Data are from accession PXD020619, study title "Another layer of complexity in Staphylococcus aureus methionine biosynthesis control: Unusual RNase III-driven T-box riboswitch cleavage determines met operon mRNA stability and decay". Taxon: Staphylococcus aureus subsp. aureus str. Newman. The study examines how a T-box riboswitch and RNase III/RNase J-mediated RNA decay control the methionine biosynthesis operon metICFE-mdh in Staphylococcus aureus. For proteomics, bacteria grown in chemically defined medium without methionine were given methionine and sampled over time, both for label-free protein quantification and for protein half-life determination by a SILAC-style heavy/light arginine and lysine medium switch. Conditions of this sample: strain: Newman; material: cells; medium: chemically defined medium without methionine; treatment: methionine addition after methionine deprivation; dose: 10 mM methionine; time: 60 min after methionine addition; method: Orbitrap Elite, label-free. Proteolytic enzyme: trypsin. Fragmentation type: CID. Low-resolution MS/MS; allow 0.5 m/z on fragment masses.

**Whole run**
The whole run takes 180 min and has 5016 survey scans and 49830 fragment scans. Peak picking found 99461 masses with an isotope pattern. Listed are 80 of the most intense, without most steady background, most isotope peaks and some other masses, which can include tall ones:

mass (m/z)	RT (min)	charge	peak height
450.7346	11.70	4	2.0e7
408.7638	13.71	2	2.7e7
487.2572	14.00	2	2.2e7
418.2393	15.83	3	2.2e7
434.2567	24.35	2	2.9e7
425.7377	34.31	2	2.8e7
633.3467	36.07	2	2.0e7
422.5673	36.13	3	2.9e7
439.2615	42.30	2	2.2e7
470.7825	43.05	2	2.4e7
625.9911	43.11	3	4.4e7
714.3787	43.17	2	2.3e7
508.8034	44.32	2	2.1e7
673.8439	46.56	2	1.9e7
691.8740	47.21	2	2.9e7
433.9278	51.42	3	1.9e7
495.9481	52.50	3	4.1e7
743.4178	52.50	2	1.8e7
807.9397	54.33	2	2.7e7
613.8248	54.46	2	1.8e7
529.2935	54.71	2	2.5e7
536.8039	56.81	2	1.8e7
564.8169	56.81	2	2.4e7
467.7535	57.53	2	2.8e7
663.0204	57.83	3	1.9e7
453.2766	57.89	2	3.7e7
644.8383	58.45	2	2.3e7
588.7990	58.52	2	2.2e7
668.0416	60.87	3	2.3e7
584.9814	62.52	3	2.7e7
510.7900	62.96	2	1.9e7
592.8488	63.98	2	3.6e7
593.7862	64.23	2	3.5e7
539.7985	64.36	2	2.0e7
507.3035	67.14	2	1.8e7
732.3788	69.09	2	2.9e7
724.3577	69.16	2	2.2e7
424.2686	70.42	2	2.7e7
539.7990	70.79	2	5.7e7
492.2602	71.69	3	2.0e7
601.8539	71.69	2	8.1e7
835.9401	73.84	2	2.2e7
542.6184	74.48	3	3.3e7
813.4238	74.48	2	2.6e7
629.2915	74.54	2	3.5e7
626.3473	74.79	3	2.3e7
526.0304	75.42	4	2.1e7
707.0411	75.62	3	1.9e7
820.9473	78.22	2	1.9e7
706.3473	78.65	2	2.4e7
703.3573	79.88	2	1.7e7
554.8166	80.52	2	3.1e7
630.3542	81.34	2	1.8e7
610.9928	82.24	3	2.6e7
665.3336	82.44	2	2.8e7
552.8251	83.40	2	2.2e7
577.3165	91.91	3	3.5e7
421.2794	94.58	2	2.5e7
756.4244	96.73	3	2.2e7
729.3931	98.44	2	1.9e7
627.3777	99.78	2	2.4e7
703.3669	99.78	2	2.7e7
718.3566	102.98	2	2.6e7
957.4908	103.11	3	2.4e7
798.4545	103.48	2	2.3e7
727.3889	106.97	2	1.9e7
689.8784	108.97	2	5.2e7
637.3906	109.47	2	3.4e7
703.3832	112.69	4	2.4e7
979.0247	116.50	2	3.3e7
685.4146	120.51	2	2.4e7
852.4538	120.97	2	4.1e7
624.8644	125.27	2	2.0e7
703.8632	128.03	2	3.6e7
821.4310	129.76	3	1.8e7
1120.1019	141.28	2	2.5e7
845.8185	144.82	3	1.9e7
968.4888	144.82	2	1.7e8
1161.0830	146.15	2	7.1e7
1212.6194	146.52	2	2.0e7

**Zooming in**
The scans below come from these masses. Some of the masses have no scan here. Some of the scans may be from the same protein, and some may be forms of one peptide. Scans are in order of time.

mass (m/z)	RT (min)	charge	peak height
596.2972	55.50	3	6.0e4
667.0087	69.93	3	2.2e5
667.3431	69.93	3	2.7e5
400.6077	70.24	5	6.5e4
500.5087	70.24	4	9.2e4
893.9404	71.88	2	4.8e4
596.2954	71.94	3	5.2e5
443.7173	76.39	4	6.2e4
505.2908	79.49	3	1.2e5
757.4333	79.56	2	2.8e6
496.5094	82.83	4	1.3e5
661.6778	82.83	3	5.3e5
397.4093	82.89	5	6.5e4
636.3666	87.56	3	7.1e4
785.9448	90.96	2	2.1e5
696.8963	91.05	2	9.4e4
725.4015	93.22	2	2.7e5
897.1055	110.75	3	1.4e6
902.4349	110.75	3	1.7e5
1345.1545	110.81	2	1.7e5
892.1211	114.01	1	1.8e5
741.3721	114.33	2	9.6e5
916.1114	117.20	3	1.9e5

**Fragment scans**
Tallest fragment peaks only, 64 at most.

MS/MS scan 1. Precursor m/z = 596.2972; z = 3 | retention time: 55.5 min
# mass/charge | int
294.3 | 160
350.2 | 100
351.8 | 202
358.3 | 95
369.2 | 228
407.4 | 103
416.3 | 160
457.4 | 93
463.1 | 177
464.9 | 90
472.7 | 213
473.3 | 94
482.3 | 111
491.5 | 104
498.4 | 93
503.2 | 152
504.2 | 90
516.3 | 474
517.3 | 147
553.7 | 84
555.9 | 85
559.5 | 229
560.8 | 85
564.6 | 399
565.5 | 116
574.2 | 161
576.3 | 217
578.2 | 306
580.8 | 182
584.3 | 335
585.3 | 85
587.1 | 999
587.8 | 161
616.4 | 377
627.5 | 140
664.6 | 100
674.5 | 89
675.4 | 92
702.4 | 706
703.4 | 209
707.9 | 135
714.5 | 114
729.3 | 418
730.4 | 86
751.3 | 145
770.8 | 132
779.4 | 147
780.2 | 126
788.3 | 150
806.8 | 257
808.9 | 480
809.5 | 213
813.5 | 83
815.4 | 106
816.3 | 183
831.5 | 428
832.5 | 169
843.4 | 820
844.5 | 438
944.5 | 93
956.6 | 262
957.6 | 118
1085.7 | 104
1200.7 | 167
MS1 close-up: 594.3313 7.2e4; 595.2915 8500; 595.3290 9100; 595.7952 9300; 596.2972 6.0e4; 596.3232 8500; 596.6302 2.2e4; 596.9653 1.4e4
Potential peptides: {"IVREESELEDAFH(cam)R": "leaning, 75%"}
From: Pyruvate carboxylase (pycA, A0A0H3JRU9), if the peptide is right
Marked peaks: 294.3 y4(2+) | 351.8 y5(2+) | 369.2 y2 | 416.3 y6(2+) | 472.7 y7(2+) | 498.4 b4 | 516.3 y3 | 517.3 y3 iso1 | 580.8 y9(2+) | 627.5 b11-H2O(2+) or b5 | 702.4 y5 | 703.4 y5 iso1 | 714.5 b6 | 831.5 y6 | 832.5 y6 iso1 | 843.4 b7 | 844.5 b7 iso1 | 944.5 y7 | 956.6 b8 | 957.6 b8 iso1 | 1085.7 b9 | 1200.7 b10

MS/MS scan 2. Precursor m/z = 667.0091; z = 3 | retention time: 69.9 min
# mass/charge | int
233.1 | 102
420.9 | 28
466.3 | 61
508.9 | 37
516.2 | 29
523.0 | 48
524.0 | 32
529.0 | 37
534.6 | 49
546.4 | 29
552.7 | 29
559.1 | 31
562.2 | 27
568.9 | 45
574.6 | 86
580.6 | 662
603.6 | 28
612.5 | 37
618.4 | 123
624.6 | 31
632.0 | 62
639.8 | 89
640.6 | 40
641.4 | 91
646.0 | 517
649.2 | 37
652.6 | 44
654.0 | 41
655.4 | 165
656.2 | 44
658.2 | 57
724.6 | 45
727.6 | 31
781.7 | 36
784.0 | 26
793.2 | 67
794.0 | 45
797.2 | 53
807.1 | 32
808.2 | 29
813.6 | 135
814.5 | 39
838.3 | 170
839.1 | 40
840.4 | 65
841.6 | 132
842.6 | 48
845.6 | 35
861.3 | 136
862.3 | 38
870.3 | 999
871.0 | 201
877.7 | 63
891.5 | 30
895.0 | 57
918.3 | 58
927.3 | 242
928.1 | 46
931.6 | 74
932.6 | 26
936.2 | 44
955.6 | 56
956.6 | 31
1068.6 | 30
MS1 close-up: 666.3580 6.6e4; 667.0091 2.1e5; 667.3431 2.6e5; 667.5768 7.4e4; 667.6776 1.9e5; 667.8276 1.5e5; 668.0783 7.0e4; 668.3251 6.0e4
Potential peptides: {"FIGPHLEHLDM(ox)FGDKVK": "confident, 99%"}
From: Pyruvate carboxylase (pycA, A0A0H3JRU9)
Marked peaks: 233.1 a2 | 466.3 b8(2+) | 546.4 y5 | 574.6 y15-H2O(3+) | 580.6 b10(2+) or y15(3+) | 603.6 y10(2+) | 618.4 y16(3+) | 654.0 b11(2+) | 724.6 y12(2+) | 727.6 b12(2+) | 793.2 y13(2+) | 813.6 b14(2+) | 840.4 y7 | 841.6 y14(2+) | 861.3 y15-H2O(2+) | 870.3 y15(2+) | 927.3 b16(2+) | 931.6 b8 | 932.6 b8 iso1 | 955.6 y8 | 956.6 y8 iso1 | 1068.6 y9

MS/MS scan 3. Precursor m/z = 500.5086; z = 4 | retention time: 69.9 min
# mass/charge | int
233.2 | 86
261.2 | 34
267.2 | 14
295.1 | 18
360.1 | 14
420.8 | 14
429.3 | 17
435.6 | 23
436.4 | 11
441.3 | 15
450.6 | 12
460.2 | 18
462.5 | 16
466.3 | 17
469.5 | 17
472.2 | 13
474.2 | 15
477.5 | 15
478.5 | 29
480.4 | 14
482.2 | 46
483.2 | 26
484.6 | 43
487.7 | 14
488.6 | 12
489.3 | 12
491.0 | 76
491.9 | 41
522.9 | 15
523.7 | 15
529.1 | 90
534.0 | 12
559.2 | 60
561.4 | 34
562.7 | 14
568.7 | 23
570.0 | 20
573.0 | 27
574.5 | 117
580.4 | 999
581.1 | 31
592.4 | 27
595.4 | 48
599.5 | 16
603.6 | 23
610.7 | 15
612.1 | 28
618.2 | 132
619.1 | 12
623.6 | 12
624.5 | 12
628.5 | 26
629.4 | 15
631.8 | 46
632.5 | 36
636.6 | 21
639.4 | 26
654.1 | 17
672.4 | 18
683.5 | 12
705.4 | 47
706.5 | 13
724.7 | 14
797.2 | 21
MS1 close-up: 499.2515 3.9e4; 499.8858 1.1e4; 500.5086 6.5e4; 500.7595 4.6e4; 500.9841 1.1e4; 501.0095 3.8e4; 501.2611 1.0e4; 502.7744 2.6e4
Potential peptides: {"FIGPHLEHLDM(ox)FGDKVK": "confident, 98%"}
From: Pyruvate carboxylase (pycA, A0A0H3JRU9)
Marked peaks: 233.2 a2 | 261.2 b2 | 478.5 y8(2+) | 529.1 y13(3+) | 574.5 y15-H2O(3+) | 580.4 b10(2+) or y15(3+) | 618.2 y16(3+)

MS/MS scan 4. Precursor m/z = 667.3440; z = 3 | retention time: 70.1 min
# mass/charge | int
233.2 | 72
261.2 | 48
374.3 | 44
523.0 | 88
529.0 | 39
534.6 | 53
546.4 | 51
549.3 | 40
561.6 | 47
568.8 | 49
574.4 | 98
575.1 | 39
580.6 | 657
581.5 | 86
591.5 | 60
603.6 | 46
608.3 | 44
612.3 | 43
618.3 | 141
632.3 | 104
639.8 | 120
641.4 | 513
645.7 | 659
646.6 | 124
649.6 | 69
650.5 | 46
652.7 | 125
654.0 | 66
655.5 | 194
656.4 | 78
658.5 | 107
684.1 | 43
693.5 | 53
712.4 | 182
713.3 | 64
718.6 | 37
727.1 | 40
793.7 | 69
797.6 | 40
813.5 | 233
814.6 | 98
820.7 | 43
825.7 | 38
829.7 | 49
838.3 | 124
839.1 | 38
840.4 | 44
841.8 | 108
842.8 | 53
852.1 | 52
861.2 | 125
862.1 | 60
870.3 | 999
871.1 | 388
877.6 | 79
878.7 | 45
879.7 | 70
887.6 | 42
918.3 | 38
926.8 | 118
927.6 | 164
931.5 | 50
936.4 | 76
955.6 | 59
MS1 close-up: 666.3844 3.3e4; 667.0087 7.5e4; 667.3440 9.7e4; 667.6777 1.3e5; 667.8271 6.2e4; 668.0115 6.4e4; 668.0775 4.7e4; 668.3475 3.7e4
Potential peptides: {"FIGPHLEHLDM(ox)FGDKVK selected as M+1": "confident, 99%"}
From: Pyruvate carboxylase (pycA, A0A0H3JRU9)
Marked peaks: 233.2 a2 | 261.2 b2 | 374.3 y3 | 523.0 b9(2+) | 546.4 y5 | 580.6 b10(2+) or y15(3+) | 618.3 y16(3+) or b16(3+) | 654.0 b11(2+) | 693.5 y6 | 813.5 b14(2+) | 840.4 y7 | 841.8 y14(2+) | 861.2 y15-H2O(2+) | 870.3 y15(2+) | 877.6 b15(2+) | 926.8 y16(2+) or b16(2+) | 931.5 b8 | 955.6 y8

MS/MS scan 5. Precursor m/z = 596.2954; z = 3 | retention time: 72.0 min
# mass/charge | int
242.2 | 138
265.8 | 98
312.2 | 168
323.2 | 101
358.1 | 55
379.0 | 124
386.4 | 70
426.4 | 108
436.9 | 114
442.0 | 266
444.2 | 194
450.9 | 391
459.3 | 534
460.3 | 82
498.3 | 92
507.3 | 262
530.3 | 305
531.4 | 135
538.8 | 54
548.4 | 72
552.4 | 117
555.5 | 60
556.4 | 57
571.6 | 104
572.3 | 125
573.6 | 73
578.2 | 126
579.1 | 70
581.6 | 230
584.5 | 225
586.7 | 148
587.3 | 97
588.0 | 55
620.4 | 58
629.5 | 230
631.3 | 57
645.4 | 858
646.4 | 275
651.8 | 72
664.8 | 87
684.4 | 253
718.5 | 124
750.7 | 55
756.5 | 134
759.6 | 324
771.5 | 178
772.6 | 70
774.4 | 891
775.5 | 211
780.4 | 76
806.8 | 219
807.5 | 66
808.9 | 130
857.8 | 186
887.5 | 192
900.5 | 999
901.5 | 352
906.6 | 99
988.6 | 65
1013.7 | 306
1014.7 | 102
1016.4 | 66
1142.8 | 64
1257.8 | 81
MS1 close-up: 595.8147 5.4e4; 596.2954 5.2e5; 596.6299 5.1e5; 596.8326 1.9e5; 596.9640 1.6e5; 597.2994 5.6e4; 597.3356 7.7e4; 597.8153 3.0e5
Potential peptides: {"(cam)-IVREESELEDAFHR": "fairly confident, 85%"}
From: Pyruvate carboxylase (pycA, A0A0H3JRU9)
Marked peaks: 242.2 a2 | 265.8 y4(2+) | 312.2 y2 | 323.2 y5(2+) | 386.4 b6(2+) | 426.4 b3 | 442.0 b7-H2O(2+) | 444.2 y7(2+) | 450.9 b7(2+) | 459.3 y3 | 460.3 y3 iso1 | 498.3 b8-H2O(2+) | 507.3 b8(2+) | 530.3 y4 | 531.4 y4 iso1 | 552.4 y9(2+) | 555.5 b4 | 620.4 b10-H2O(2+) | 629.5 b10(2+) | 645.4 y5 | 646.4 y5 iso1 | 664.8 b11(2+) | 684.4 b5 | 756.5 y6-H2O | 759.6 y12(2+) | 771.5 b6 | 772.6 b6 iso1 | 774.4 y6 | 775.5 y6 iso1 | 806.8 b13(2+) | 808.9 y13(2+) | 887.5 y7 | 900.5 b7 | 901.5 b7 iso1 | 1013.7 b8 | 1014.7 b8 iso1 | 1016.4 y8 | 1142.8 b9

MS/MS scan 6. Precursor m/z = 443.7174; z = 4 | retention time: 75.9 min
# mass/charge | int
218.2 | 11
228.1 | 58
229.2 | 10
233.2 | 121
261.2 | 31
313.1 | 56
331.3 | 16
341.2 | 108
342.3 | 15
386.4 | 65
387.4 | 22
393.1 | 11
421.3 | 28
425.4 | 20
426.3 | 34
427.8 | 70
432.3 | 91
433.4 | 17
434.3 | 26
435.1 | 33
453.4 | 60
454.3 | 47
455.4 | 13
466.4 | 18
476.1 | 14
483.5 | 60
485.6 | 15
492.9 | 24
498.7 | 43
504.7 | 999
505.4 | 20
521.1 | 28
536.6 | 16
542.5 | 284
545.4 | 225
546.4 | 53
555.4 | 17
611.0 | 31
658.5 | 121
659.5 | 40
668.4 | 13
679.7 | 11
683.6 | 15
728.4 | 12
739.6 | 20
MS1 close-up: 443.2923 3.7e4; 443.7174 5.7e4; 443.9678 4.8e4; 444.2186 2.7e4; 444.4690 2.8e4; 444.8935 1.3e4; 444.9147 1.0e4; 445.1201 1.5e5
Potential peptides: {"FIGPHLEHLDM(ox)FGDK": "fairly confident, 95%"}
From: Pyruvate carboxylase (pycA, A0A0H3JRU9)
Marked peaks: 233.2 a2 | 261.2 b2 | 421.3 y7(2+) | 504.7 y13(3+) | 542.5 y14(3+) | 545.4 y9-H2O(2+) | 611.0 y10(2+)

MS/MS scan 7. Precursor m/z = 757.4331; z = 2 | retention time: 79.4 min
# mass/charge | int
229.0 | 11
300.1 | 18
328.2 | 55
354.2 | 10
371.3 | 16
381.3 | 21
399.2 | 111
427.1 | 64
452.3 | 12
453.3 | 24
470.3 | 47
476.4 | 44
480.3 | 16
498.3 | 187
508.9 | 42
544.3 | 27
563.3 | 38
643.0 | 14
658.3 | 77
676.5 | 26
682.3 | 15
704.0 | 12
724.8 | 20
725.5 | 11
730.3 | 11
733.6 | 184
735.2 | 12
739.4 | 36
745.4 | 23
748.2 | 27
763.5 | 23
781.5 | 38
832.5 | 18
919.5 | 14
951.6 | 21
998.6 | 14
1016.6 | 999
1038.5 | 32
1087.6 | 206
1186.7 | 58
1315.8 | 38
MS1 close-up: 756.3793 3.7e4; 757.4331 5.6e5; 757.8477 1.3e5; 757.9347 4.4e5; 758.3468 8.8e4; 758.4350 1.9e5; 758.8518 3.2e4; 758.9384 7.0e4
Potential peptides: {"VVEVAPSVGLSSTLR": "confident, 99%"}
From: a variant or close relative of Pyruvate carboxylase (pycA, A0A0H3JRU9)
Marked peaks: 328.2 b3 | 399.2 a4 | 470.3 a5 | 476.4 y4 | 480.3 b5-H2O | 498.3 b5 | 508.9 y10(2+) | 544.3 y11(2+) | 563.3 y5 | 676.5 y6 | 733.6 y7 | 763.5 b8-H2O | 781.5 b8 | 951.6 b10 | 998.6 y10-H2O | 1016.6 y10 | 1038.5 b11 | 1087.6 y11 | 1186.7 y12 | 1315.8 y13

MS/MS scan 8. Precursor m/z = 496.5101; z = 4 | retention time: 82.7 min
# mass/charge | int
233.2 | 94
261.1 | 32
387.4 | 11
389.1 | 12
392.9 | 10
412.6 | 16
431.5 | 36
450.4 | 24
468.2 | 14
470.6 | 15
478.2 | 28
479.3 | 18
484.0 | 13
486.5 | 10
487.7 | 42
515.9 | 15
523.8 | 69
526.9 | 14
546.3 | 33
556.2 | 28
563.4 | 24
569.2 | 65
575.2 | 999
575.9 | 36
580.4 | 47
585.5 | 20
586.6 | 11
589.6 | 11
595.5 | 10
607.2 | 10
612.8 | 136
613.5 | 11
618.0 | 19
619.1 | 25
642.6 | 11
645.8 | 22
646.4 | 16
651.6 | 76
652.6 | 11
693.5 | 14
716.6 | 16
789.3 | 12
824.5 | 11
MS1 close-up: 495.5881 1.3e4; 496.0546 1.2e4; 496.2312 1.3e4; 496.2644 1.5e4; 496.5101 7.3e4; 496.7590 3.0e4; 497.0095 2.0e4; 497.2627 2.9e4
Against scan 3, the neutral mass is about 15.99 Da lighter. Shared peaks include scan 3's b2. Shifted by that mass, divided by the ion's charge: that scan's y13(3+) to 523.8, y16(3+) to 612.8.
Potential peptides: {"FIGPHLEHLDMFGDKVK": "confident, 99%"}
From: Pyruvate carboxylase (pycA, A0A0H3JRU9)
Marked peaks: 233.2 a2 | 261.1 b2 | 478.2 y12(3+) | 523.8 y13(3+) | 546.3 y5 | 556.2 y14(3+) | 575.2 y15(3+) | 580.4 b10(2+) | 612.8 y16(3+) | 645.8 b11(2+)

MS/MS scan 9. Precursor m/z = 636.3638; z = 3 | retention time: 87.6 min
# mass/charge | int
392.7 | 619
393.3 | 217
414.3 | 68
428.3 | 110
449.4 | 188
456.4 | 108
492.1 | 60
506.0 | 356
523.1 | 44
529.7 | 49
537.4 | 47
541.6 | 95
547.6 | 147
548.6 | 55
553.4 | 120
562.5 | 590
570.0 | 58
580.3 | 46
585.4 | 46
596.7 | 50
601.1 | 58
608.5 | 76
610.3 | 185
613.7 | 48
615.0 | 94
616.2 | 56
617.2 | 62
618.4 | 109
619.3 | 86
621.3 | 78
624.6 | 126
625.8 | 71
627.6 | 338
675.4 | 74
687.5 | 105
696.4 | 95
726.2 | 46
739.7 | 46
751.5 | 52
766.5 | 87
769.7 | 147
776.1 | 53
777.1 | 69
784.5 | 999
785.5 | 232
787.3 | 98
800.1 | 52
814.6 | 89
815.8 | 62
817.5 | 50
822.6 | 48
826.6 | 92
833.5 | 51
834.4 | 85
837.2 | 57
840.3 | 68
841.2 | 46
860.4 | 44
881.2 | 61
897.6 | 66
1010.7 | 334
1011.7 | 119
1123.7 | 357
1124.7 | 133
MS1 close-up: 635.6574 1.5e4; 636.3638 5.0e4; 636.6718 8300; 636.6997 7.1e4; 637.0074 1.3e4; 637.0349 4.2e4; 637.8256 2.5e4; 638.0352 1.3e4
Potential peptides: {"TTAIKADLPVIPGTDGPIK": "confident, 99%"}
From: Pyruvate carboxylase (pycA, A0A0H3JRU9)
Marked peaks: 392.7 y8(2+) | 414.3 y4 | 449.4 y9(2+) | 456.4 b9(2+) | 506.0 b10(2+) | 547.6 y11(2+) | 553.4 b11-H2O(2+) | 562.5 b11(2+) | 687.5 y7 | 766.5 y8-H2O | 776.1 b16(2+) | 784.5 y8 | 785.5 y8 iso1 | 814.6 b8 | 817.5 y16(2+) | 881.2 b18(2+) | 897.6 y9 | 1010.7 b10 | 1011.7 b10 iso1 | 1123.7 b11 | 1124.7 b11 iso1

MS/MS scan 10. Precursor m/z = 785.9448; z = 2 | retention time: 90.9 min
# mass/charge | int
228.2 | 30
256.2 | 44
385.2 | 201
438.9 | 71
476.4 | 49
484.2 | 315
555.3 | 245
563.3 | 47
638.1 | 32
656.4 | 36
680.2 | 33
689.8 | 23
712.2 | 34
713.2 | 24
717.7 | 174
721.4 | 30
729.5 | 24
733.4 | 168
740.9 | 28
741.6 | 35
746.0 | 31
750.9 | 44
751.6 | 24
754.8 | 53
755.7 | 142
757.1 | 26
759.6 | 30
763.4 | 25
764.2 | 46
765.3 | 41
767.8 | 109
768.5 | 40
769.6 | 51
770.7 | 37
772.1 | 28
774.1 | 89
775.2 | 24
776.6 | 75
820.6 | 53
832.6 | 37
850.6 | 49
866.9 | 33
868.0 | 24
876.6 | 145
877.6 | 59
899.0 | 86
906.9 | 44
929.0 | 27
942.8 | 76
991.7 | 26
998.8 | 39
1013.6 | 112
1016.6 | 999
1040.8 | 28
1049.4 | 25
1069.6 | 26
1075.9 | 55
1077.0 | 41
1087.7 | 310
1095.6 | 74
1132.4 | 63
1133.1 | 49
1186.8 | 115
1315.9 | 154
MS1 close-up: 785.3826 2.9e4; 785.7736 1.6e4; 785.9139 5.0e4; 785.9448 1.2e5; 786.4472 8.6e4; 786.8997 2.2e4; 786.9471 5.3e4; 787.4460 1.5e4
Compared with scan 7, the neutral mass is about 57.02 Da heavier. The peaks in common include scan 7's y4, y5, y7, y10, y11, y12 and y13. Shifted by that mass: scan 7's b3 to 385.2, b5 to 555.3, b11 to 1095.6.
Potential peptides: {"(cam)-VVEVAPSVGLSSTLR": "leaning, 70%"}
From: a variant or close relative of Pyruvate carboxylase (pycA, A0A0H3JRU9), if the peptide is right
Marked peaks: 228.2 a2 | 256.2 b2 | 385.2 b3 | 476.4 y4 | 484.2 b4 | 555.3 b5 | 563.3 y5 | 721.4 b7-H2O | 733.4 y7 | 820.6 b8-H2O | 832.6 y8 | 1016.6 y10 | 1069.6 y11-H2O | 1087.7 y11 | 1095.6 b11 | 1186.8 y12 | 1315.9 y13

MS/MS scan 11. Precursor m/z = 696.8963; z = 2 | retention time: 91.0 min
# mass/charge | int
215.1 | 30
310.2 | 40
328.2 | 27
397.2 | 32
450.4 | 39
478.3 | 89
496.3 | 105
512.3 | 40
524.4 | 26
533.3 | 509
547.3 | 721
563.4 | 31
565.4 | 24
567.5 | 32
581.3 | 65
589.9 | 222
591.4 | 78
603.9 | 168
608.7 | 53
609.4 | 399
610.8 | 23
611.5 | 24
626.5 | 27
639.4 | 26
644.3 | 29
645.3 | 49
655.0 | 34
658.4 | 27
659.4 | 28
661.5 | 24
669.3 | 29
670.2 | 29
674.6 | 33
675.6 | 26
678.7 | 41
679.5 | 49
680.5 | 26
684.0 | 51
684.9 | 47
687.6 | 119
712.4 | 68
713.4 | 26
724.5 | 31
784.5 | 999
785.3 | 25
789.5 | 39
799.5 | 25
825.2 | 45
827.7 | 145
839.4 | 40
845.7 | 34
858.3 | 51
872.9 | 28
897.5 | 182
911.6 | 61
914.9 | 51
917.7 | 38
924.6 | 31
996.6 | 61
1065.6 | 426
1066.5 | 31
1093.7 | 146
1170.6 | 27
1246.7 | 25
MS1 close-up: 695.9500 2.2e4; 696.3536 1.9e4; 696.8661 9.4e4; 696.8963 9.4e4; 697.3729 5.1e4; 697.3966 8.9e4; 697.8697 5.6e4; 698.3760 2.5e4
Compared with scan 9, this peptide measures about 514.29 Da lighter. Shared peaks include that scan's y8, y9 and y11(2+). Shifted by that mass: that scan's b10 to 496.3 (b5 here), b11 to 609.4 (b6 here).
Potential peptides: {"ADLPVIPGTDGPIK": "fairly confident, 90%"}
From: Pyruvate carboxylase (pycA, A0A0H3JRU9)
Marked peaks: 397.2 b4 | 478.3 b5-H2O | 496.3 b5 | 512.3 y5-NH3 | 547.3 y11(2+) | 581.3 a6 | 591.4 b6-H2O | 603.9 y12(2+) | 609.4 b6 | 661.5 y13(2+) | 669.3 y7-H2O | 784.5 y8 | 785.3 y8 iso1 | 897.5 y9 | 996.6 y10 | 1093.7 y11 | 1246.7 b13

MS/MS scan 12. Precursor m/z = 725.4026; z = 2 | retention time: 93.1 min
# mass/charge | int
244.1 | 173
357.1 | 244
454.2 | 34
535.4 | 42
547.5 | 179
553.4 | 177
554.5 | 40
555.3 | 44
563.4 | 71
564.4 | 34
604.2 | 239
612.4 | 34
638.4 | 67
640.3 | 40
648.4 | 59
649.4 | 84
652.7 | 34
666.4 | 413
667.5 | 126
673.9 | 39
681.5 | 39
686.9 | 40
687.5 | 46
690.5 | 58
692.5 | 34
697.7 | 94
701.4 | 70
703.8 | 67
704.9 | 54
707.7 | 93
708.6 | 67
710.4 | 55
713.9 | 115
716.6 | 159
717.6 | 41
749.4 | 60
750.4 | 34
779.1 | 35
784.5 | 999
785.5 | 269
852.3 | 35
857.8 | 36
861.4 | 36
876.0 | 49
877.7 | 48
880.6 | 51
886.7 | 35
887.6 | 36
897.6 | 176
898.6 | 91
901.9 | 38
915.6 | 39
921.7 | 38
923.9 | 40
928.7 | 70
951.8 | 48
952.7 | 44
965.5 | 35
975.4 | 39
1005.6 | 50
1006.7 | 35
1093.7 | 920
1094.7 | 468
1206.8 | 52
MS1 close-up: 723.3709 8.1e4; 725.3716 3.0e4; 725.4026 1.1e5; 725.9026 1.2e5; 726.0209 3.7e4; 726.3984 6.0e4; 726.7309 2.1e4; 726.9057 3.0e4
Relative to scan 11, the neutral mass is about 57.01 Da heavier. The peaks in common include that scan's y8, y9, y11, y11(2+) and y12(2+). Moved by the same mass: scan 11's b4 to 454.2, b5 to 553.4, b6 to 666.4.
Potential peptides: {"(cam)-ADLPVIPGTDGPIK": "leaning, 65%", "AD(cam)LPVIPGTDGPIK": "doubtful, 10%"}
Same sequence; the site is what is uncertain.
From: Pyruvate carboxylase (pycA, A0A0H3JRU9), if the peptide is right
Marked peaks (first sequence): 244.1 b2 | 357.1 b3 | 454.2 b4 | 535.4 b5-H2O | 547.5 y11(2+) | 553.4 b5 | 554.5 b5 iso1 | 604.2 y12(2+) | 612.4 y6-H2O | 638.4 a6 | 648.4 b6-H2O | 649.4 b6-NH3 | 666.4 b6 | 667.5 b6 iso1 | 687.5 y7 | 716.6 prec-H2O(2+) | 784.5 y8 | 785.5 y8 iso1 | 880.6 y9-NH3 | 897.6 y9 | 898.6 y9 iso1 | 921.7 b9 | 1093.7 y11 | 1094.7 y11 iso1 | 1206.8 y12

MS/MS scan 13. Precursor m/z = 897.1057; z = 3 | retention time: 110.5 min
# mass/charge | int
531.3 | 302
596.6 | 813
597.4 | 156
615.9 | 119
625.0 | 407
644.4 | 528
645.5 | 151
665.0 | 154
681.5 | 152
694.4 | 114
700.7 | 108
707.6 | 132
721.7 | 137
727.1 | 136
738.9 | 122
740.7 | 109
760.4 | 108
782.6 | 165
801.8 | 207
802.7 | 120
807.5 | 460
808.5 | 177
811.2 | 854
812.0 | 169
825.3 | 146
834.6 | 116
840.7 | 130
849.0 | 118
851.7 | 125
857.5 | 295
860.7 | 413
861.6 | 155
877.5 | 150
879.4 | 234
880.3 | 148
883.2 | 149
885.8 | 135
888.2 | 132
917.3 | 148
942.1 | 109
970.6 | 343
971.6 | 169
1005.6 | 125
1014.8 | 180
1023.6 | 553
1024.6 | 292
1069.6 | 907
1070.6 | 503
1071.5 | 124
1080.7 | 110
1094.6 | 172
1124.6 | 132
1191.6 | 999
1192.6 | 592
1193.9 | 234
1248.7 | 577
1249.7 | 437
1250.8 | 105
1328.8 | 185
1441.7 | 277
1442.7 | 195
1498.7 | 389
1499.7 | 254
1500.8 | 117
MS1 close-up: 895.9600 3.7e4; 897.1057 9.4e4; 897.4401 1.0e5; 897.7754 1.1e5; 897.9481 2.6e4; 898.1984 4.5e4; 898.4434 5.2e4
Potential peptides: {"YKADESYLVGSDLGPAESYLNIER": "confident, 99%"}
From: Pyruvate carboxylase (pycA, A0A0H3JRU9)
Marked peaks: 531.3 y4 | 596.6 y10(2+) | 625.0 y11(2+) | 644.4 y5 | 645.5 y5 iso1 | 665.0 b12(2+) | 681.5 y12(2+) | 694.4 b6 | 721.7 b13(2+) | 738.9 y13(2+) | 782.6 y14(2+) | 807.5 y6 | 808.5 y6 iso1 | 811.2 y15(2+) | 857.5 b7 | 860.7 y16(2+) | 877.5 y7-NH3 | 917.3 y17(2+) | 942.1 b18(2+) | 970.6 b8 | 971.6 b8 iso1 | 1005.6 y8-H2O | 1014.8 b19-H2O(2+) | 1023.6 y8 | 1024.6 y8 iso1 | 1069.6 b9 | 1070.6 b9 iso1 | 1094.6 y9 | 1191.6 y10 | 1192.6 y10 iso1 | 1193.9 b22(2+) | 1248.7 y11 | 1249.7 y11 iso1 | 1328.8 b12 | 1441.7 b13 | 1442.7 b13 iso1 | 1498.7 b14 | 1499.7 b14 iso1

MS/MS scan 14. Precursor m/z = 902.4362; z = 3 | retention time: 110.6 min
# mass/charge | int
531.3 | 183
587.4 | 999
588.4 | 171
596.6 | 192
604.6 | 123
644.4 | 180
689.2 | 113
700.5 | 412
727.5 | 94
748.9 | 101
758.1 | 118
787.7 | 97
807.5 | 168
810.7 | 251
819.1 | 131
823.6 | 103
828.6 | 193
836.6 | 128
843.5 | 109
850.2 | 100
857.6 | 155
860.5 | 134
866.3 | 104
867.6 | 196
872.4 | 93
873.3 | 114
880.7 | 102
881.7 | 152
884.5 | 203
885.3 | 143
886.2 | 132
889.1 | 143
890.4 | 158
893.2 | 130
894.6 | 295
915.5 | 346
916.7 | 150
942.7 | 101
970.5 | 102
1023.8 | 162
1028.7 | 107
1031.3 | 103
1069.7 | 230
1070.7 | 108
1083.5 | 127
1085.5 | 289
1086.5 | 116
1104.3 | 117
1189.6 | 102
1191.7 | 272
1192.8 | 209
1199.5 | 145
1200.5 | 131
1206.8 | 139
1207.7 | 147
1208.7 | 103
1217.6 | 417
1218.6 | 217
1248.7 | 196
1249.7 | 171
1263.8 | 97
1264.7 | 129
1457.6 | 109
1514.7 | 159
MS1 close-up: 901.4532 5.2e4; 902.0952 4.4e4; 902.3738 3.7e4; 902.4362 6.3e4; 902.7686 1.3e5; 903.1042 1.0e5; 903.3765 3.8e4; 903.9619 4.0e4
Potential peptides: no peptide assigned

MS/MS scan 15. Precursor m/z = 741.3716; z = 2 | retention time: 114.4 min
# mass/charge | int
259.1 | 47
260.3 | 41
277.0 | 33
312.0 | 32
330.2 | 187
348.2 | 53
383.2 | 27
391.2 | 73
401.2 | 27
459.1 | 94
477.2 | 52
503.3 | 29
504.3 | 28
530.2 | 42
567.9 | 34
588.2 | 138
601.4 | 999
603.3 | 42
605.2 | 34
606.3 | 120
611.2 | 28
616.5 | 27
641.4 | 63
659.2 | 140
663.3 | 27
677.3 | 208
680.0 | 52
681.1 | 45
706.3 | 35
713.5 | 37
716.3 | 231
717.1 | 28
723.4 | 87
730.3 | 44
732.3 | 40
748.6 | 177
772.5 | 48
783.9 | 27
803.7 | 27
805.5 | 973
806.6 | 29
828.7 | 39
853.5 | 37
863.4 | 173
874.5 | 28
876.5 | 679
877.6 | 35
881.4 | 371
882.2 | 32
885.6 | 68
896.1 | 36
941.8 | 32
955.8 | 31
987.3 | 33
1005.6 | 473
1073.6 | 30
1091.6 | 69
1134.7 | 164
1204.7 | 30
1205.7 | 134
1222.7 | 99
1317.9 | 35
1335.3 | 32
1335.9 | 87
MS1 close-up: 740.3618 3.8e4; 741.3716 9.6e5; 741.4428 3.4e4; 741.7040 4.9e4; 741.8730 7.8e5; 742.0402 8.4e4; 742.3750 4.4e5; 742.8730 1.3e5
Potential peptides: {"EFAEEAGFPLMIK": "confident, 99%"}
From: Pyruvate carboxylase (pycA, A0A0H3JRU9)
Marked peaks: 259.1 b2-H2O | 260.3 y2 | 277.0 b2 | 330.2 b3-H2O | 348.2 b3 | 391.2 y3 | 459.1 b4-H2O | 477.2 b4 | 503.3 y9(2+) | 567.9 y10(2+) | 588.2 b5-H2O | 601.4 y5 | 603.3 y11(2+) | 606.3 b5 | 659.2 b6-H2O | 677.3 b6 | 716.3 b7-H2O | 717.1 b7-H2O iso1 | 748.6 y6 | 805.5 y7 | 806.6 y7 iso1 | 863.4 b8-H2O | 876.5 y8 | 877.6 y8 iso1 | 881.4 b8 | 882.2 b8 iso1 | 1005.6 y9 | 1073.6 b10-H2O | 1091.6 b10 | 1134.7 y10 | 1204.7 b11-H2O | 1205.7 y11 | 1222.7 b11

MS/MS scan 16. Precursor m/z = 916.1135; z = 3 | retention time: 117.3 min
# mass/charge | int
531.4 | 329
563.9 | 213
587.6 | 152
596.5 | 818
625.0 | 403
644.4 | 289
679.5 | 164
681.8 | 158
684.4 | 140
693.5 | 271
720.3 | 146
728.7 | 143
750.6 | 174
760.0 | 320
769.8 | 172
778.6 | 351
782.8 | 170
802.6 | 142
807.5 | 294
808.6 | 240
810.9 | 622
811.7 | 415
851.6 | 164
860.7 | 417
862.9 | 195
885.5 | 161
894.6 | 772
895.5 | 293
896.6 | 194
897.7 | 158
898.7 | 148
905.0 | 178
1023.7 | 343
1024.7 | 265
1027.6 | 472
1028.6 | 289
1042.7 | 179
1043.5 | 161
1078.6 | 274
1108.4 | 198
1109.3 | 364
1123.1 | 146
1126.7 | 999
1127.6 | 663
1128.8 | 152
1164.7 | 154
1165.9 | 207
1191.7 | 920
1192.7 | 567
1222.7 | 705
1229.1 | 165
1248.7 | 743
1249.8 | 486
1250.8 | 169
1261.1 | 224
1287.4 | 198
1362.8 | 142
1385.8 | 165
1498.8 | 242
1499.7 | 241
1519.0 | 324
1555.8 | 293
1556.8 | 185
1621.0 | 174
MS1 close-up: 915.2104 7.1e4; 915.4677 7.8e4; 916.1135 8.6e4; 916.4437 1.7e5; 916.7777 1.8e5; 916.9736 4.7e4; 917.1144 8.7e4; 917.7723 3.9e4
Potential peptides: {"(cam)-YKADESYLVGSDLGPAESYLNIER": "doubtful, 25%", "YK(cam)ADESYLVGSDLGPAESYLNIER": "doubtful, 25%", "YKAD(cam)ESYLVGSDLGPAESYLNIER": "doubtful, 10%", "YKADE(cam)SYLVGSDLGPAESYLNIER": "doubtful, 10%"}
Same sequence; the site is what is uncertain.
From: Pyruvate carboxylase (pycA, A0A0H3JRU9), if the peptide is right
Marked peaks (first sequence): 531.4 y4 | 563.9 b9(2+) | 596.5 y10(2+) | 625.0 y11(2+) | 644.4 y5 | 681.8 y12(2+) | 684.4 b12-H2O(2+) | 693.5 b12(2+) | 778.6 b14(2+) | 782.8 y14(2+) | 807.5 y6 | 810.9 y15(2+) | 851.6 y16-H2O(2+) | 860.7 y16(2+) | 894.6 y7 | 895.5 y7 iso1 | 1023.7 y8 | 1024.7 y8 iso1 | 1027.6 b8 | 1028.6 b8 iso1 | 1126.7 b9 | 1127.6 b9 iso1 | 1165.9 b21(2+) | 1191.7 y10 | 1192.7 y10 iso1 | 1248.7 y11 | 1249.8 y11 iso1 | 1385.8 b12 | 1498.8 b13 | 1499.7 b13 iso1 | 1555.8 b14 | 1556.8 b14 iso1 | 1621.0 y15

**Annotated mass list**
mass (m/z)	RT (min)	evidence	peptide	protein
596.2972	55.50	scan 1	IVREESELEDAFH(cam)R (uncertain)	pycA, if the peptide is right
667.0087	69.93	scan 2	FIGPHLEHLDM(ox)FGDKVK	pycA
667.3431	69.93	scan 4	FIGPHLEHLDM(ox)FGDKVK selected as M+1	pycA
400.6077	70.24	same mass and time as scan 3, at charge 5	FIGPHLEHLDM(ox)FGDKVK	pycA
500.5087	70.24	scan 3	FIGPHLEHLDM(ox)FGDKVK	pycA
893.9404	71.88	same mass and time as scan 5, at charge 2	(cam)-IVREESELEDAFHR	pycA
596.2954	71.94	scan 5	(cam)-IVREESELEDAFHR	pycA
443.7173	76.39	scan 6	FIGPHLEHLDM(ox)FGDK	pycA
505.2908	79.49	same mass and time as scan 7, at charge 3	VVEVAPSVGLSSTLR	a variant or close relative of pycA
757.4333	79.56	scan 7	VVEVAPSVGLSSTLR	a variant or close relative of pycA
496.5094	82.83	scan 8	FIGPHLEHLDMFGDKVK	pycA
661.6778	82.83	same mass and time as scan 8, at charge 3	FIGPHLEHLDMFGDKVK	pycA
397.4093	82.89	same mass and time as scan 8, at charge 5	FIGPHLEHLDMFGDKVK	pycA
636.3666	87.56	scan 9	TTAIKADLPVIPGTDGPIK	pycA
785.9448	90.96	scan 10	(cam)-VVEVAPSVGLSSTLR (uncertain)	a variant or close relative of pycA, if the peptide is right
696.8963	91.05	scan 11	ADLPVIPGTDGPIK	pycA
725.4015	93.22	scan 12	(cam)-ADLPVIPGTDGPIK (uncertain)	pycA, if the peptide is right
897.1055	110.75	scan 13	YKADESYLVGSDLGPAESYLNIER	pycA
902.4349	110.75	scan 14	unknown	-
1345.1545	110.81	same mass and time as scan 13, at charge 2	YKADESYLVGSDLGPAESYLNIER	pycA
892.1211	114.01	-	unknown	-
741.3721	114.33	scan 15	EFAEEAGFPLMIK	pycA
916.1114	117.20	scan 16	(cam)-YKADESYLVGSDLGPAESYLNIER (only a guess)	pycA, if the peptide is right

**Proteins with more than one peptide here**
- Scans 2, 3, 4, 5, 6, 7, 8, 9, 11, 13 and 15: 8 peptides of Pyruvate carboxylase (pycA, A0A0H3JRU9) or of its close relatives. Scans 1, 10, 12 and 16 may belong here too.